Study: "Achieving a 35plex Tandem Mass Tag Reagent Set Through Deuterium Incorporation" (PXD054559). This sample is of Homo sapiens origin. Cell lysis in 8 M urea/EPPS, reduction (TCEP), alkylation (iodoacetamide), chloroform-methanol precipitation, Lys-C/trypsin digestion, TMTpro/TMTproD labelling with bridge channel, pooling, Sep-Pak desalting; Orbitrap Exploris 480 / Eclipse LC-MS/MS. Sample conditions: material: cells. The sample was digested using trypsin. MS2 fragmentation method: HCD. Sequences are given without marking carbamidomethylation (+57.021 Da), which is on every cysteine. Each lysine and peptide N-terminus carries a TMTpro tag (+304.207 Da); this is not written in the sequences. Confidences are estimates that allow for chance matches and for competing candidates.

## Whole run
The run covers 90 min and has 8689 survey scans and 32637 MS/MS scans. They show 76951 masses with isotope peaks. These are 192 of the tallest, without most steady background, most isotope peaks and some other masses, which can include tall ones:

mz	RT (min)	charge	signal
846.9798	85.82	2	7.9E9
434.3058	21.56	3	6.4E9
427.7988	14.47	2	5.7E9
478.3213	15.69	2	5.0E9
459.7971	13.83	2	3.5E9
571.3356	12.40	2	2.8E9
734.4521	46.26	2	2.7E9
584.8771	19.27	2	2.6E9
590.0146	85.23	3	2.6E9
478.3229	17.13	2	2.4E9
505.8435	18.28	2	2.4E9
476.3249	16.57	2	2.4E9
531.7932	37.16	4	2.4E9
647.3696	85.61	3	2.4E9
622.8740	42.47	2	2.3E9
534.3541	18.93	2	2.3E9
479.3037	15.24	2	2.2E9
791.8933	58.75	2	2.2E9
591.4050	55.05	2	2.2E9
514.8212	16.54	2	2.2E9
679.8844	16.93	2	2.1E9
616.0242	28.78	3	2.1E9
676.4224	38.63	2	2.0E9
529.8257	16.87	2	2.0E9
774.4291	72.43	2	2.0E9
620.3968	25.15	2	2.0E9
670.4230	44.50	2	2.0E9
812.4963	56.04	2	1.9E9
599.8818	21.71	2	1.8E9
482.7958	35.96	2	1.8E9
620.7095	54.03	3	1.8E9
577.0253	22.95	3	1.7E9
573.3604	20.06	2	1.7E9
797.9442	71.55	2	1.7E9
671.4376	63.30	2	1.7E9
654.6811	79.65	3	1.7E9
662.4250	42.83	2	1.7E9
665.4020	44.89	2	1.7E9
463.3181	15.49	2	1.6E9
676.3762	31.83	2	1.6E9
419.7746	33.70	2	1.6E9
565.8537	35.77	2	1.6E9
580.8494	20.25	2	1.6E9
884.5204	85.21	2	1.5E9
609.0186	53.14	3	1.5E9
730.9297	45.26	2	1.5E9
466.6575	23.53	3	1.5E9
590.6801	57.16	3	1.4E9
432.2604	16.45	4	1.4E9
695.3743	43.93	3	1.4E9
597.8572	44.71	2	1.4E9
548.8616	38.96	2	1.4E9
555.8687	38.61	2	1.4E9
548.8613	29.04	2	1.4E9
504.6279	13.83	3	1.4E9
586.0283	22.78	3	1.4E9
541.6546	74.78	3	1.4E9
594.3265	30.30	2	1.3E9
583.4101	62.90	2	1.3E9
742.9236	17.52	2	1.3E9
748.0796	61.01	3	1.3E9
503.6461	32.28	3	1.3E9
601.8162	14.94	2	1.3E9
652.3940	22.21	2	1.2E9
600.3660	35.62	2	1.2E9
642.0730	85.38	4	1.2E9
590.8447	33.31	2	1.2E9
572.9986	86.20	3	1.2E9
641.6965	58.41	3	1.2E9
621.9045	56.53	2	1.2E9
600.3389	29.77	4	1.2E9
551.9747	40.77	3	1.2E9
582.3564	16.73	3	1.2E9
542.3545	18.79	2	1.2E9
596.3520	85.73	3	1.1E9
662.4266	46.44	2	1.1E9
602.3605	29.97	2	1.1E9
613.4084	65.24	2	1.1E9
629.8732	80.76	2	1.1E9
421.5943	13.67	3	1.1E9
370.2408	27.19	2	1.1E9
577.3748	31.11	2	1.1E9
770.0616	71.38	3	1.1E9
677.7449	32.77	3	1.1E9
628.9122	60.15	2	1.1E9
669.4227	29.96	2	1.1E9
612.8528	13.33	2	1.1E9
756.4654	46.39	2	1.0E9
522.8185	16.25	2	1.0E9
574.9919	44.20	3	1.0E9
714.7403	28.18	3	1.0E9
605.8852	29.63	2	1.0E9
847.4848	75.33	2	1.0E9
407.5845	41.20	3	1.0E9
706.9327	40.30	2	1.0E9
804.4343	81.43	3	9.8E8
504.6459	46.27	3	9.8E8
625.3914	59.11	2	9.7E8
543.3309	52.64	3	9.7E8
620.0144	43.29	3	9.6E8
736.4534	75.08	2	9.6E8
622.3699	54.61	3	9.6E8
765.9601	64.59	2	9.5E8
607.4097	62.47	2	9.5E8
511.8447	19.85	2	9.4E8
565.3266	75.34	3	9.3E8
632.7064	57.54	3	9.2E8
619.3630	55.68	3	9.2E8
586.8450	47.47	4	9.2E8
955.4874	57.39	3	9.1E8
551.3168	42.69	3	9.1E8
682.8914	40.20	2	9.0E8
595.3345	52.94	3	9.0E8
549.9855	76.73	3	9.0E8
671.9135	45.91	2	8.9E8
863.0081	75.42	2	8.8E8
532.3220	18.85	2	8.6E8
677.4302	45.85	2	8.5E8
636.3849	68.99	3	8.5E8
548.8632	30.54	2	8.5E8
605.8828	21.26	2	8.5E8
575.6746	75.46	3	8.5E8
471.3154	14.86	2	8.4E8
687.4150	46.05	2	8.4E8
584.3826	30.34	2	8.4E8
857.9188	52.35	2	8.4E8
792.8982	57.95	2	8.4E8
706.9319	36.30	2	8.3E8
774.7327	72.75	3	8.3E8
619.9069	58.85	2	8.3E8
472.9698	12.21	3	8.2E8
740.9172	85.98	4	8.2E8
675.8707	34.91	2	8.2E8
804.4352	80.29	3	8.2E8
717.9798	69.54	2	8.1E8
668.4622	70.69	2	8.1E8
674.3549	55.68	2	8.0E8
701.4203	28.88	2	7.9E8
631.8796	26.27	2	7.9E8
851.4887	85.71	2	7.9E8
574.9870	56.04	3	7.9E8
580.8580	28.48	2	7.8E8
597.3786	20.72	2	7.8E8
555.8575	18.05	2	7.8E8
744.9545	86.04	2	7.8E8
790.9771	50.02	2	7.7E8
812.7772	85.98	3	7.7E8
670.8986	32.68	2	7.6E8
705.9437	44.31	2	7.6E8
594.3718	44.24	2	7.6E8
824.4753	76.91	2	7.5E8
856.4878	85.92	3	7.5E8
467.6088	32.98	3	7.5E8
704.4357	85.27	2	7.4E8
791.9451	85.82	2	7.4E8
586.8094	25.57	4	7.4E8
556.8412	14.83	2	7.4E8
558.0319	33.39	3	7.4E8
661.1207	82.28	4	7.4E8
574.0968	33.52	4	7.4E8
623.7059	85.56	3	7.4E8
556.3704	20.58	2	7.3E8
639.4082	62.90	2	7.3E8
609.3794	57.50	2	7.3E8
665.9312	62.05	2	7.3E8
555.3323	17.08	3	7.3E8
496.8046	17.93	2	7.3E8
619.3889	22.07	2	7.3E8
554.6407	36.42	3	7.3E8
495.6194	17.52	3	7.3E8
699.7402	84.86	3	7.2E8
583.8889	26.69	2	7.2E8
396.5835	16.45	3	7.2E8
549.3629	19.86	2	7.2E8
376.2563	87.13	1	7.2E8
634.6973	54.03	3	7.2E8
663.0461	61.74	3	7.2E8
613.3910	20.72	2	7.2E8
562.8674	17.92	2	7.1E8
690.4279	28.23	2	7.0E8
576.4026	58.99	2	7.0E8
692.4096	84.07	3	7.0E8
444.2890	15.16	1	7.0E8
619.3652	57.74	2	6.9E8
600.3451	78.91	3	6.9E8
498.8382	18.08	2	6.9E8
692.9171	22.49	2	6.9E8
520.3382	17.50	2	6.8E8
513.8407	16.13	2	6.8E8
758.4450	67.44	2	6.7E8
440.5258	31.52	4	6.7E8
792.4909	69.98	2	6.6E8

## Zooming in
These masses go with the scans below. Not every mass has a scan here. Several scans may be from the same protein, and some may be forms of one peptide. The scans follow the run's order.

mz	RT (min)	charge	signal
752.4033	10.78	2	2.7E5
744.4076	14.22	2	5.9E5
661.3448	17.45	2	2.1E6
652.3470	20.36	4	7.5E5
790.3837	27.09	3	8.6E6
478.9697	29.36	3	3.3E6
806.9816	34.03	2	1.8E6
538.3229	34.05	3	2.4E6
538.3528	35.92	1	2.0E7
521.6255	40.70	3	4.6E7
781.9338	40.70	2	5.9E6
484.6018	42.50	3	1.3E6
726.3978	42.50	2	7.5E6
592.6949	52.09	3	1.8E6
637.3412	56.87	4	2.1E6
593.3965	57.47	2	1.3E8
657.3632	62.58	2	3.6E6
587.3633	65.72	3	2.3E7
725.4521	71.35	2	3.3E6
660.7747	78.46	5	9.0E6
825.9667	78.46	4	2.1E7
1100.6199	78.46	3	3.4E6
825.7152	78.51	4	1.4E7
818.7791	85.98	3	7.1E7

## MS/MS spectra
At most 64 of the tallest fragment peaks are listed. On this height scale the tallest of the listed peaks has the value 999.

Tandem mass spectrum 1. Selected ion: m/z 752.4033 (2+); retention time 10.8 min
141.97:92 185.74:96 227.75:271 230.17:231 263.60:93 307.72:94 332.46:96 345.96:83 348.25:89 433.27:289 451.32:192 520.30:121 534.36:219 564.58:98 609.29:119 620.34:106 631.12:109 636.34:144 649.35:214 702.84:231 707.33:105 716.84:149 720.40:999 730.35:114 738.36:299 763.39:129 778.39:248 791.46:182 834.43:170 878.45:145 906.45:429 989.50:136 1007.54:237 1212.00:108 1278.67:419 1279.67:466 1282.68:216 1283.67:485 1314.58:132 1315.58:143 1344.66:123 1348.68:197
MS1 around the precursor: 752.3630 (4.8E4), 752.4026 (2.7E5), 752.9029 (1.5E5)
Putative peptide: QSEEQM[Oxidation]K, secure
Explained peaks:
  451.32 y1
  433.27 b1
  520.30 b2
  649.35 b3
  778.39 b4
  906.45 b5
  534.36 y2-CH4SO
  1007.54 y6-CH4SO
  878.45 a5
  720.40 prec-CH4SO++

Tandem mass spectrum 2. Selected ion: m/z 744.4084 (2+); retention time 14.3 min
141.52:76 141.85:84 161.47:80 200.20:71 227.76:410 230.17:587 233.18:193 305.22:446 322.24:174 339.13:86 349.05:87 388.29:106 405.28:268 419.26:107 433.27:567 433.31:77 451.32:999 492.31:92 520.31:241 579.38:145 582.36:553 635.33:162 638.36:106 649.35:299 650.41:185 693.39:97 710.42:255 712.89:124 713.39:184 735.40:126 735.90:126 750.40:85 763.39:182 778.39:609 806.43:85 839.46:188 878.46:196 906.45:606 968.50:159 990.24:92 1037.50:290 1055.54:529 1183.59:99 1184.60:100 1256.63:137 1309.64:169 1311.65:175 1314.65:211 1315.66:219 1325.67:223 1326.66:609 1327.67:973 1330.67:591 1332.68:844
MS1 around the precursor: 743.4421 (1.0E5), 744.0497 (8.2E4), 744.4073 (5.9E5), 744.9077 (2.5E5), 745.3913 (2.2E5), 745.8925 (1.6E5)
Relative to scan 1, this peptide measures about 15.99 Da lighter. Recurring here: that scan's b1, b2, b3, b4, b5 and y1.
Putative peptide: QSEEQMK, secure
Explained peaks:
  451.32 y1
  582.36 y2
  710.42 y3
  839.46 y4
  968.50 y5
  1055.54 y6
  433.27 b1
  520.31 b2
  649.35 b3
  778.39 b4
  906.45 b5
  1037.50 b6
  693.39 y3-NH3
  405.28 a1
  492.31 a2
  878.46 a5
  735.40 prec-H2O++
  735.90 prec-NH3++
  305.22 tag ion

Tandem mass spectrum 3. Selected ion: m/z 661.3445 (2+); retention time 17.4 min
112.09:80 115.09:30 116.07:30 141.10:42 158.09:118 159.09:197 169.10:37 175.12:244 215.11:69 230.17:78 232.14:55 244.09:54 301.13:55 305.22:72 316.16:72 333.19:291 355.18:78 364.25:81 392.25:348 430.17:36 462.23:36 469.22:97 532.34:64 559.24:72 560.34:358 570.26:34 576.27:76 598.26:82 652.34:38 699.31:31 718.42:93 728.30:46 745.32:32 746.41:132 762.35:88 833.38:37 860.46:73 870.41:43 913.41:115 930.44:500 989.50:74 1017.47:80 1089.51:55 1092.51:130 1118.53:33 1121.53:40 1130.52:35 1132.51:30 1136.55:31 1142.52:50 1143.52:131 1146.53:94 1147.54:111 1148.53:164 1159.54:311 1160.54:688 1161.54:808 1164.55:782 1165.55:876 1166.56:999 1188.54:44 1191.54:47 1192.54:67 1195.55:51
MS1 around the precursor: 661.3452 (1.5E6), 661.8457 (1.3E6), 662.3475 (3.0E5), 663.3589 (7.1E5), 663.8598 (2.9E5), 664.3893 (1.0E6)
Putative peptide: SPAWNETGR, secure
Explained peaks:
  175.12 y1
  232.14 y2
  333.19 y3
  462.23 y4
  576.27 y5
  762.35 y6
  833.38 y7
  930.44 y8
  392.25 b1
  560.34 b3
  746.41 b4
  860.46 b5
  989.50 b6
  158.09 y1-NH3
  215.11 y2-NH3
  316.16 y3-NH3
  559.24 y5-NH3
  745.32 y6-NH3
  913.41 y8-NH3
  364.25 a1
  532.34 a3
  718.42 a4
  652.34 prec-H2O++
  355.18 PAW internal
  430.17 WNE internal
  469.22 PAWN internal
  598.26 PAWNE internal
  699.31 PAWNET internal
  112.09 Imm-R-NH3
  159.09 Imm-W
  305.22 tag ion

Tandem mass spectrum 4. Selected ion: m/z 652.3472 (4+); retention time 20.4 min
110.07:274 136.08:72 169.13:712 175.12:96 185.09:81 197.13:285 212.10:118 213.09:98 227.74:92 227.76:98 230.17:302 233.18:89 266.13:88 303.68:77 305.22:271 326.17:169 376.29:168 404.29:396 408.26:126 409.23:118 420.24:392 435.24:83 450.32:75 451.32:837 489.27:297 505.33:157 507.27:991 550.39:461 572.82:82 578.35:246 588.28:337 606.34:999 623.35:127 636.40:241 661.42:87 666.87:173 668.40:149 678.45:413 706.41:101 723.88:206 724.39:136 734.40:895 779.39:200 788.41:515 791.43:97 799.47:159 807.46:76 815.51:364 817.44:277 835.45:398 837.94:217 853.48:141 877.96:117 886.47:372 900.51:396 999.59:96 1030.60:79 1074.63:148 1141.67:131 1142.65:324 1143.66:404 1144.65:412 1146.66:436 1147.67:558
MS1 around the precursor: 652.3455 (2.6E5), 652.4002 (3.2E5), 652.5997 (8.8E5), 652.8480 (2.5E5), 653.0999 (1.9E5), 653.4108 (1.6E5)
Putative peptide: N[Deamidated]SVQTPVENSTNSQHQVK, secure
Explained peaks:
  451.32 y1
  550.39 y2
  678.45 y3
  815.51 y4
  408.26 y4++
  1030.60 y6
  1144.65 y7
  572.82 y7++
  623.35 y8++
  666.87 y9++
  723.88 y10++
  788.41 y11++
  837.94 y12++
  886.47 y13++
  420.24 b1
  507.27 b2
  606.34 b3
  734.40 b4
  835.45 b5
  661.42 y3-NH3
  877.96 y13-NH3++
  489.27 b2-H2O
  817.44 b5-H2O
  578.35 a3
  706.41 a4
  807.46 a5
  169.13 PV-CO internal
  197.13 PV internal
  266.13 QH internal
  326.17 PVE internal
  110.07 Imm-H
  305.22 tag ion

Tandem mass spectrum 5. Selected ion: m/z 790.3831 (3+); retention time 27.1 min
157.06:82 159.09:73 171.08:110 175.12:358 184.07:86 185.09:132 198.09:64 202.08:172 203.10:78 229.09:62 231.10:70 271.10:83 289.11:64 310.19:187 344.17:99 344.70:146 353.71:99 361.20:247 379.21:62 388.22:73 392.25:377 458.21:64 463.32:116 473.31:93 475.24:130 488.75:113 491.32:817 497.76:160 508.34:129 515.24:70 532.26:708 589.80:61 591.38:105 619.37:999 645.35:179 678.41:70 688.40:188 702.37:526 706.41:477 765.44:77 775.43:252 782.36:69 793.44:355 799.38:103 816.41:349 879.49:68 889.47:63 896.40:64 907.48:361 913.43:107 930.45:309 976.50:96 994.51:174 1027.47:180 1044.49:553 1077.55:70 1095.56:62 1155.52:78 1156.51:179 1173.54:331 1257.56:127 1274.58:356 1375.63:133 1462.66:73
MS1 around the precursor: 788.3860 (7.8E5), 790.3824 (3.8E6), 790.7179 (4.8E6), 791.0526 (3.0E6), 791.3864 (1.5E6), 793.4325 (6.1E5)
Putative peptide: SVQSSNSTTENNNGLGNWR, secure
Explained peaks:
  175.12 y1
  361.20 y2
  475.24 y3
  532.26 y4
  645.35 y5
  702.37 y6
  816.41 y7
  930.45 y8
  1044.49 y9
  1173.54 y10
  1274.58 y11
  1375.63 y12
  1462.66 y13
  392.25 b1
  491.32 b2
  619.37 b3
  706.41 b4
  793.44 b5
  907.48 b6
  994.51 b7
  1095.56 b8
  344.17 y2-NH3
  458.21 y3-NH3
  515.24 y4-NH3
  799.38 y7-NH3
  913.43 y8-NH3
  1027.47 y9-NH3
  1155.52 y10-H2O
  1156.51 y10-NH3
  1257.56 y11-NH3
  473.31 b2-H2O
  688.40 b4-H2O
  775.43 b5-H2O
  889.47 b6-H2O
  976.50 b7-H2O
  1077.55 b8-H2O
  463.32 a2
  591.38 a3
  678.41 a4
  765.44 a5
  879.49 a6
  184.07 SN-H2O internal
  185.09 TT-H2O internal
  202.08 SN internal
  203.10 TT internal
  229.09 NN internal
  231.10 TE internal
  271.10 SSN-H2O internal
  289.11 SSN internal
  159.09 Imm-W

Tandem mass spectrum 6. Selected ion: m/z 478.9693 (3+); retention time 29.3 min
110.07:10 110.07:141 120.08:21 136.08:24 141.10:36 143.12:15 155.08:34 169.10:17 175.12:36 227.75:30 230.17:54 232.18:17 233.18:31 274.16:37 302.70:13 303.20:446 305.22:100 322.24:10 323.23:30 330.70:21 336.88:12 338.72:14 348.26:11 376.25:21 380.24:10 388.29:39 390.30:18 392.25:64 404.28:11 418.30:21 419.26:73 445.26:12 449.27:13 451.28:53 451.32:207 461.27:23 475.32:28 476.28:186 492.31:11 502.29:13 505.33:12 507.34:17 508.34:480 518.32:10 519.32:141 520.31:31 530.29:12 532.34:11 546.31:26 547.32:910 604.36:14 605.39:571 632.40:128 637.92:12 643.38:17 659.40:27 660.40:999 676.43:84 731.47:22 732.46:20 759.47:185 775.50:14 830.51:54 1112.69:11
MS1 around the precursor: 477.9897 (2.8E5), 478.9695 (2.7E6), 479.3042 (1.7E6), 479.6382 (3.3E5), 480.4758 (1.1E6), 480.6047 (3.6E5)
Putative peptide: NGAIVAPGK, secure
Explained peaks:
  451.32 y1
  508.34 y2
  605.39 y3
  303.20 y3++
  676.43 y4
  338.72 y4++
  775.50 y5
  419.26 b1
  476.28 b2
  547.32 b3
  660.40 b4
  759.47 b5
  830.51 b6
  659.40 y4-NH3
  530.29 b3-NH3
  643.38 b4-NH3
  519.32 a3
  632.40 a4
  731.47 a5
  141.10 AP-CO internal
  155.08 PG internal
  169.10 AP internal
  305.22 tag ion

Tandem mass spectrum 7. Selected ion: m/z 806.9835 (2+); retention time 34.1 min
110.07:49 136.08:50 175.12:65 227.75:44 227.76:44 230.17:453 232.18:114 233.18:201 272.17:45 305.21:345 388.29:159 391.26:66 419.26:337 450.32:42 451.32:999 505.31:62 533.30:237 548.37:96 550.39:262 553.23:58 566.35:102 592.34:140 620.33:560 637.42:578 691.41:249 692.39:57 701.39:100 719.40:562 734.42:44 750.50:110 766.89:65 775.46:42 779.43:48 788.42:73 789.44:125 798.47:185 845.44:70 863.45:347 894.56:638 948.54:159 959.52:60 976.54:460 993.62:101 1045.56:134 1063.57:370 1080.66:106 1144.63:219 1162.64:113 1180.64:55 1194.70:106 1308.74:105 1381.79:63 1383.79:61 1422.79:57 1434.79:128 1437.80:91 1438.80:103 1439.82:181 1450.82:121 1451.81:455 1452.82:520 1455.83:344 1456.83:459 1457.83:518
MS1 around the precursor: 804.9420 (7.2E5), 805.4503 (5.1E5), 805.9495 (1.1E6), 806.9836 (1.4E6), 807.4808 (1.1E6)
Putative peptide: NNSVSGLSVK, secure
Explained peaks:
  451.32 y1
  550.39 y2
  637.42 y3
  750.50 y4
  894.56 y6
  993.62 y7
  1080.66 y8
  1194.70 y9
  419.26 b1
  533.30 b2
  620.33 b3
  719.40 b4
  863.45 b6
  976.54 b7
  1063.57 b8
  1162.64 b9
  701.39 b4-H2O
  788.42 b5-H2O
  845.44 b6-H2O
  959.52 b7-NH3
  1045.56 b8-H2O
  1144.63 b9-H2O
  391.26 a1
  505.31 a2
  592.34 a3
  691.41 a4
  948.54 a7
  798.47 prec-NH3++
  305.21 tag ion

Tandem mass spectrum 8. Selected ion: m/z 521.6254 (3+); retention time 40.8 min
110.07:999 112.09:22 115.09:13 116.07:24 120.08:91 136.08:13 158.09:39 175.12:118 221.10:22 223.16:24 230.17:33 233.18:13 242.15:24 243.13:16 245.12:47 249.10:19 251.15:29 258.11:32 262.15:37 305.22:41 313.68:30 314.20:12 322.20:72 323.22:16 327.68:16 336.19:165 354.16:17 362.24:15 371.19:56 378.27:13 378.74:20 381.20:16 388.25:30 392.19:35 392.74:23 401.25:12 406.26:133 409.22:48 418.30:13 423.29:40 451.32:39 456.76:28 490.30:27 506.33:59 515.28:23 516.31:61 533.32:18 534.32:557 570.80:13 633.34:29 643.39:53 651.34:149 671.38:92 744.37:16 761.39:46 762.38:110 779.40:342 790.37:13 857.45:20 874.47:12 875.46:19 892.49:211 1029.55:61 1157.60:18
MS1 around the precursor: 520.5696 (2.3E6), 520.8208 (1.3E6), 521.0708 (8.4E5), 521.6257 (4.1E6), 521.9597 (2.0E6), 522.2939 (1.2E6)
Putative peptide: TQHLQELFSR, secure
Explained peaks:
  175.12 y1
  262.15 y2
  409.22 y3
  651.34 y5
  779.40 y6
  892.49 y7
  1029.55 y8
  515.28 y8++
  1157.60 y9
  406.26 b1
  534.32 b2
  671.38 b3
  336.19 b3++
  392.74 b4++
  456.76 b5++
  158.09 y1-NH3
  245.12 y2-NH3
  392.19 y3-NH3
  633.34 y5-H2O
  761.39 y6-H2O
  762.38 y6-NH3
  381.20 y6-H2O++
  874.47 y7-H2O
  875.46 y7-NH3
  570.80 y9-NH3++
  516.31 b2-H2O
  327.68 b3-NH3++
  378.27 a1
  506.33 a2
  643.39 a3
  223.16 HL-CO internal
  242.15 LQ internal
  243.13 EL internal
  251.15 HL internal
  258.11 QE internal
  371.19 LQE internal
  110.07 Imm-H
  112.09 Imm-R-NH3
  120.08 Imm-F
  305.22 tag ion

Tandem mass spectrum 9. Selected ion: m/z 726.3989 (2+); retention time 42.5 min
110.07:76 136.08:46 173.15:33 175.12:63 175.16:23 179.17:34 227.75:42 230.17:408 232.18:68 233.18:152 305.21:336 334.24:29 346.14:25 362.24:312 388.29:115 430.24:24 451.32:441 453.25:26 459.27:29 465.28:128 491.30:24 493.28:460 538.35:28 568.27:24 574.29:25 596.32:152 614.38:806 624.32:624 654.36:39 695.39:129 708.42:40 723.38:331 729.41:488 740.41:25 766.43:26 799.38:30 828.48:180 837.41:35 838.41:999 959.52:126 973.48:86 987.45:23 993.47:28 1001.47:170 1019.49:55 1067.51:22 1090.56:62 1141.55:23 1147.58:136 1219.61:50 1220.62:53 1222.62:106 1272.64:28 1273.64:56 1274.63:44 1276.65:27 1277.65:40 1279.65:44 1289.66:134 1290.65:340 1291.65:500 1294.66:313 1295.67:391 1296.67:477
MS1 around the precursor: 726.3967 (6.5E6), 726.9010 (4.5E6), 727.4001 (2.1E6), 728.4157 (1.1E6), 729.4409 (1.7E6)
Putative peptide: GMMVDYK, secure
Explained peaks:
  451.32 y1
  614.38 y2
  729.41 y3
  828.48 y4
  959.52 y5
  1090.56 y6
  362.24 b1
  493.28 b2
  624.32 b3
  723.38 b4
  838.41 b5
  1001.47 b6
  334.24 a1
  465.28 a2
  596.32 a3
  695.39 a4
  973.48 a6
  346.14 MVD internal
  136.08 Imm-Y
  305.21 tag ion

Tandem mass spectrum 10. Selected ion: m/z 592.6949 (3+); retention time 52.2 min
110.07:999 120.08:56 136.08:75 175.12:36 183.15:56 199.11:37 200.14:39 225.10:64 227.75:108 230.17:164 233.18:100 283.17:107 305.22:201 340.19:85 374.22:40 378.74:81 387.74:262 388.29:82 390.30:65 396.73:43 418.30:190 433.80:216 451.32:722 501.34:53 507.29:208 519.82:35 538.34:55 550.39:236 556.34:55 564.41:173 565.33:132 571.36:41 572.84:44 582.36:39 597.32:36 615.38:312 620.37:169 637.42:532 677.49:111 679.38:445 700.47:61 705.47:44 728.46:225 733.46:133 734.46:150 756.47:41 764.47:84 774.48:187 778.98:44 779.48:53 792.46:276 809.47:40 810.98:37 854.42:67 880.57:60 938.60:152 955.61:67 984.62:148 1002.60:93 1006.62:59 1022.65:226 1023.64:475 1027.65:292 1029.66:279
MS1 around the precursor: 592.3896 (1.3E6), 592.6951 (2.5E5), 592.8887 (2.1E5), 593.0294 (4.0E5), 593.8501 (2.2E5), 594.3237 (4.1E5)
Putative peptide: LM[Oxidation]NLPLHSVK, secure
Explained peaks:
  451.32 y1
  550.39 y2
  637.42 y3
  774.48 y4
  387.74 y4++
  984.62 y6
  418.30 b1
  565.33 b2
  679.38 b3
  792.46 b4
  1002.60 b6
  756.47 y4-H2O
  378.74 y4-H2O++
  501.34 b2-CH4SO
  615.38 b3-CH4SO
  728.46 b4-CH4SO
  938.60 b6-CH4SO
  390.30 a1
  764.47 a4
  571.36 prec-CH4SO+++
  225.10 HS internal
  110.07 Imm-H
  305.22 tag ion

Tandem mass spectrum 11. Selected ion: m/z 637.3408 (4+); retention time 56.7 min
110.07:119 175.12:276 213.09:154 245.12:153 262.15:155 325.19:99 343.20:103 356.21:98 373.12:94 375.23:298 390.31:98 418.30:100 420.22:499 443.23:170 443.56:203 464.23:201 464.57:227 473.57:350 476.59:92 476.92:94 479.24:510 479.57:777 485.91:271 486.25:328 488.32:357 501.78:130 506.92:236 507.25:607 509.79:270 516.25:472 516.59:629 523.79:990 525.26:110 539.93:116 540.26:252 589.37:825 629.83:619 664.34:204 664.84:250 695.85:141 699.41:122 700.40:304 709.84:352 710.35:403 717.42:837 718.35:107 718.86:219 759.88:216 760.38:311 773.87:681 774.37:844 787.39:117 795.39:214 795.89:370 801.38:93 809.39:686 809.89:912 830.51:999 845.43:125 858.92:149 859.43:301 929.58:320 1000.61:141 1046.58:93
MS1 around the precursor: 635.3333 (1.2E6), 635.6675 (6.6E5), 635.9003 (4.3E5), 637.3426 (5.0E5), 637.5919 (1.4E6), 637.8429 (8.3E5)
Putative peptide: SYRPTHPDCQAVLQTLLSR, secure
Explained peaks:
  175.12 y1
  262.15 y2
  375.23 y3
  488.32 y4
  589.37 y5
  717.42 y6
  830.51 y7
  929.58 y8
  1000.61 y9
  356.21 b3++
  1046.58 b6
  523.79 b6++
  629.83 b8++
  420.22 b8+++
  709.84 b9++
  473.57 b9+++
  773.87 b10++
  516.25 b10+++
  809.39 b11++
  539.93 b11+++
  858.92 b12++
  245.12 y2-NH3
  699.41 y6-H2O
  700.40 y6-NH3
  213.09 PD internal
  325.19 LQT-H2O internal
  343.20 LQT internal
  373.12 PDC internal
  110.07 Imm-H
  516.59 b10+++ isotope
  710.35 b9++ isotope
  774.37 b10++ isotope
  809.89 b11++ isotope
  859.43 b12++ isotope

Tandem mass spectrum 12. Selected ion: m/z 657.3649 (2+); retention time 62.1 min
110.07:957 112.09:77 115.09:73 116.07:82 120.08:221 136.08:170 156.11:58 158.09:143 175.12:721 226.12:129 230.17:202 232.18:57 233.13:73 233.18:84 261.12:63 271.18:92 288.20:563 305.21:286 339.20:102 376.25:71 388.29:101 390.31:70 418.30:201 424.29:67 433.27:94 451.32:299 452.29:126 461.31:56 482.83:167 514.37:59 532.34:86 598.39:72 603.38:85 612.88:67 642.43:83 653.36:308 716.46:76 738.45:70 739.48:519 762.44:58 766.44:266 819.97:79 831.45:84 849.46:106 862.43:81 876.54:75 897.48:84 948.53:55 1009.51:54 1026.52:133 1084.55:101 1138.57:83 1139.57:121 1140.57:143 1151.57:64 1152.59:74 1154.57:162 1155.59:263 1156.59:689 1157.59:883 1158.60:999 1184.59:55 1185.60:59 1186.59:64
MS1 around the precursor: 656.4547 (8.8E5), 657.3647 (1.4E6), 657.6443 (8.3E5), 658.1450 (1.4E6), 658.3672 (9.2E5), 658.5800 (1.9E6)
Putative peptide: FSNIMEIR, secure
Explained peaks:
  175.12 y1
  288.20 y2
  452.29 b1
  653.36 b3
  766.44 b4
  897.48 b5
  1026.52 b6
  158.09 y1-NH3
  271.18 y2-NH3
  424.29 a1
  738.45 a4
  112.09 Imm-R-NH3
  120.08 Imm-F
  305.21 tag ion

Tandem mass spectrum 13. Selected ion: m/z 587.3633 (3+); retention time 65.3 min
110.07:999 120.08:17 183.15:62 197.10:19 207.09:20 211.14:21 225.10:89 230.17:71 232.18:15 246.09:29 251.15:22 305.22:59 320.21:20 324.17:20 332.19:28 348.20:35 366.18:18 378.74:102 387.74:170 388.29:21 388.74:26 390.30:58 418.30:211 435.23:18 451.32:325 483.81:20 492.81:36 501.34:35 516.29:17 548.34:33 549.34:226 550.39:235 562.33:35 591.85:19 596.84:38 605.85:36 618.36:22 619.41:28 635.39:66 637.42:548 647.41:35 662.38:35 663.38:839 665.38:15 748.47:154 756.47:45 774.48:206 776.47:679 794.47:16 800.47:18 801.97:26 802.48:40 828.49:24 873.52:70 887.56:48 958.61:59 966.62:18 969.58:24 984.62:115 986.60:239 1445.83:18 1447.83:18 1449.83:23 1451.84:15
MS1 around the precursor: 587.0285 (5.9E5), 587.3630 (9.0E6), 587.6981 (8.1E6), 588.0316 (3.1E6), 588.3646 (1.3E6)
Relative to scan 10, the neutral mass is about 15.99 Da lighter. Shared peaks include scan 10's b1, y1, y2, y3, y4, y4++ and y6. Moved by the same mass: scan 10's b2 to 549.34, b3 to 663.38, b4 to 776.47, b6 to 986.60.
Putative peptide: LMNLPLHSVK, secure
Explained peaks:
  451.32 y1
  550.39 y2
  637.42 y3
  774.48 y4
  387.74 y4++
  887.56 y5
  984.62 y6
  492.81 y6++
  418.30 b1
  549.34 b2
  663.38 b3
  776.47 b4
  873.52 b5
  986.60 b6
  562.33 b7++
  605.85 b8++
  619.41 y3-H2O
  756.47 y4-H2O
  378.74 y4-H2O++
  483.81 y6-H2O++
  969.58 b6-NH3
  596.84 b8-H2O++
  390.30 a1
  635.39 a3
  748.47 a4
  958.61 a6
  183.15 LP-CO internal
  197.10 HS-CO internal
  207.09 HS-H2O internal
  211.14 LP internal
  225.10 HS internal
  246.09 MN internal
  251.15 LH internal
  324.17 HSV internal
  348.20 PLH internal
  435.23 PLHS internal
  110.07 Imm-H
  305.22 tag ion

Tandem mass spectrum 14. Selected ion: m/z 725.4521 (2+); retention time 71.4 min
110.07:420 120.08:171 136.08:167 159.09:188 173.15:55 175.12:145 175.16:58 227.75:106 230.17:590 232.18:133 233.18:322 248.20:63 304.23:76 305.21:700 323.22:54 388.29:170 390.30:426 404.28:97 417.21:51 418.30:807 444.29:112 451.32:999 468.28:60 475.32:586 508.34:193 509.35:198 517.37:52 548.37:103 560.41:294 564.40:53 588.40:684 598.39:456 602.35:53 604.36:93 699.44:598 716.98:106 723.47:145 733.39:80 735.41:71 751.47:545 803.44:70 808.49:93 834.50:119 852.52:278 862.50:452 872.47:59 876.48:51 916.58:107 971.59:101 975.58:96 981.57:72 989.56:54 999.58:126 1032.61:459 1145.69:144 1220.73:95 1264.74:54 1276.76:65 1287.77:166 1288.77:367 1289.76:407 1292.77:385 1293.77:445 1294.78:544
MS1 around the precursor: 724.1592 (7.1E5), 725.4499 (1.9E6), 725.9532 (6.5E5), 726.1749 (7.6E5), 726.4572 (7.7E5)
Putative peptide: LGLYTFK, secure
Explained peaks:
  451.32 y1
  598.39 y2
  699.44 y3
  862.50 y4
  975.58 y5
  1032.61 y6
  418.30 b1
  475.32 b2
  588.40 b3
  751.47 b4
  852.52 b5
  999.58 b6
  834.50 b5-H2O
  981.57 b6-H2O
  390.30 a1
  560.41 a3
  723.47 a4
  971.59 a6
  120.08 Imm-F
  136.08 Imm-Y
  305.21 tag ion

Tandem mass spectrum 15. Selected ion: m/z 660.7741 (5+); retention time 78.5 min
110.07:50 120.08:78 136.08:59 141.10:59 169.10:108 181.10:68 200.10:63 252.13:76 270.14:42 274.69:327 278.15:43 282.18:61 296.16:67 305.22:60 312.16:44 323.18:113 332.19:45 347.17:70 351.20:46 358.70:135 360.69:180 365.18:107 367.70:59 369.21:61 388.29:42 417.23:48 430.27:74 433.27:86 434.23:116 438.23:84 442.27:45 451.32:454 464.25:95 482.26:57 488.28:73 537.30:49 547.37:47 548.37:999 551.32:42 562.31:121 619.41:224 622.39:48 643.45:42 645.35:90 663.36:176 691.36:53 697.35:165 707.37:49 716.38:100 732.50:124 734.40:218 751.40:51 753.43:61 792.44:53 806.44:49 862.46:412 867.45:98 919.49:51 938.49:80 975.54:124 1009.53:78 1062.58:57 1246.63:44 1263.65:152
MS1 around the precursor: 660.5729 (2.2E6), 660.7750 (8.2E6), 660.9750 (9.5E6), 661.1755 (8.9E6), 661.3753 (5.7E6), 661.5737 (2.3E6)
Putative peptide: QETAQISSNPPTSVPTAPALSSVIAPK, probable
Explained peaks:
  451.32 y1
  548.37 y2
  274.69 y2++
  619.41 y3
  732.50 y4
  433.27 b1
  562.31 b2
  663.36 b3
  734.40 b4
  862.46 b5
  975.54 b6
  1062.58 b7
  1263.65 b9
  645.35 b3-H2O
  1246.63 b9-NH3
  141.10 AP-CO internal
  169.10 AP internal
  200.10 AQ internal
  252.13 PTA-H2O internal
  270.14 PTA internal
  278.15 PPT-H2O internal
  282.18 PAL internal
  296.16 PPT internal
  369.21 VPTA internal
  438.23 PTAPA internal
  482.26 PPTSV internal
  551.32 PTAPAL internal
  305.22 tag ion

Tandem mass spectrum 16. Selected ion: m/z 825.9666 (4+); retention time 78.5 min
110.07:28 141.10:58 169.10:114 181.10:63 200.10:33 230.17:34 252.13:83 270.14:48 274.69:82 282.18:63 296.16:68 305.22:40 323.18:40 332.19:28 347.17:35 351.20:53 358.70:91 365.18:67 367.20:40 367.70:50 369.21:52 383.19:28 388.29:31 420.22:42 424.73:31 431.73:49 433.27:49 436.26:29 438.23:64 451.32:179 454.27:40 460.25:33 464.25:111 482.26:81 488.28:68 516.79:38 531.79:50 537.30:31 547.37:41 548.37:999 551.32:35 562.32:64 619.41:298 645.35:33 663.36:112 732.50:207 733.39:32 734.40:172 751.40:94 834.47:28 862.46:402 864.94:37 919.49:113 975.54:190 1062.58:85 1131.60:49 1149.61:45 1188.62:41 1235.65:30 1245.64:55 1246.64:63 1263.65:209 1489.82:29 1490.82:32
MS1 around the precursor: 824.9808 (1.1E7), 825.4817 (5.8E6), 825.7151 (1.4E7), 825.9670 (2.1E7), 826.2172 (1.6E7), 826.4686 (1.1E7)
Putative peptide: QETAQISSNPPTSVPTAPALSSVIAPK with an M+1 precursor, secure
Explained peaks:
  451.32 y1
  548.37 y2
  274.69 y2++
  619.41 y3
  732.50 y4
  433.27 b1
  562.32 b2
  663.36 b3
  734.40 b4
  862.46 b5
  975.54 b6
  1062.58 b7
  1149.61 b8
  1263.65 b9
  645.35 b3-H2O
  1131.60 b8-H2O
  1245.64 b9-H2O
  1246.64 b9-NH3
  834.47 a5
  1235.65 a9
  141.10 AP-CO internal
  169.10 AP internal
  200.10 AQ internal
  252.13 PTA-H2O internal
  270.14 PTA internal
  282.18 PAL internal
  296.16 PPT internal
  367.20 PTAP internal
  369.21 VPTA internal
  383.19 PPTS internal
  438.23 PTAPA internal
  482.26 PPTSV internal
  551.32 PTAPAL internal
  305.22 tag ion

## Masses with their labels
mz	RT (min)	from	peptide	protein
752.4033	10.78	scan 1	QSEEQM[Oxidation]K	DDX20
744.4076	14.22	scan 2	QSEEQMK	DDX20
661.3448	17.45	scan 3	SPAWNETGR	TNRC6B
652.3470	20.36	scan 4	N[Deamidated]SVQTPVENSTNSQHQVK	DDX20
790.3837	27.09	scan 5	SVQSSNSTTENNNGLGNWR	TNRC6B
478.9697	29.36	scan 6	NGAIVAPGK	TNRC6B
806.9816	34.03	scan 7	NNSVSGLSVK	DDX20
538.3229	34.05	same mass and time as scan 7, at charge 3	NNSVSGLSVK	DDX20
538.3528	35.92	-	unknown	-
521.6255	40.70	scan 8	TQHLQELFSR	DDX20
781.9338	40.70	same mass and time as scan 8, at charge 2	TQHLQELFSR	DDX20
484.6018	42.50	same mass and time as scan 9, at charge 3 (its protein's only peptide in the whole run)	GMMVDYK	CLASRP (rests on one peptide)
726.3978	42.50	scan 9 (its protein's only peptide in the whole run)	GMMVDYK	CLASRP (rests on one peptide)
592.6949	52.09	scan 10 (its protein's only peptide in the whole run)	LM[Oxidation]NLPLHSVK	NIBAN1 (rests on one peptide)
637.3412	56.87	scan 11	SYRPTHPDCQAVLQTLLSR	TNRC6B
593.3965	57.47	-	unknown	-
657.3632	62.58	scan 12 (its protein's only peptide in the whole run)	FSNIMEIR	SLC35F5 (rests on one peptide)
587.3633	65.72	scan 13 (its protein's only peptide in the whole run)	LMNLPLHSVK	NIBAN1 (rests on one peptide)
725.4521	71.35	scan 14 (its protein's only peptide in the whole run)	LGLYTFK	NDST1 (rests on one peptide)
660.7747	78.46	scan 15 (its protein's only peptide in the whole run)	QETAQISSNPPTSVPTAPALSSVIAPK	TOM1L1 (or a close relative) (rests on one peptide)
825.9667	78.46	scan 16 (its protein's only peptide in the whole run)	QETAQISSNPPTSVPTAPALSSVIAPK with an M+1 precursor	TOM1L1 (or a close relative) (rests on one peptide)
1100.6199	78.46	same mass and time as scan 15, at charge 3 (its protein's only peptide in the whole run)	QETAQISSNPPTSVPTAPALSSVIAPK	TOM1L1 (or a close relative) (rests on one peptide)
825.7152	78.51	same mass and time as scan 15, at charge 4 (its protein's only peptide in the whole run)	QETAQISSNPPTSVPTAPALSSVIAPK	TOM1L1 (or a close relative) (rests on one peptide)
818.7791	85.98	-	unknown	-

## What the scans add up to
- Scans 1, 2, 4, 7 and 8: 4 peptides of Probable ATP-dependent RNA helicase DDX20 (DDX20, Q9UHI6). These scans cover residues 297-306, 498-507 and 541-565 of its 824 residues.
- Scans 3, 5, 6 and 11: 4 peptides of Trinucleotide repeat-containing gene 6B protein (TNRC6B, Q9UPQ9). These scans cover residues 267-285, 592-610, 803-811 and 1419-1427 of its 1833 residues.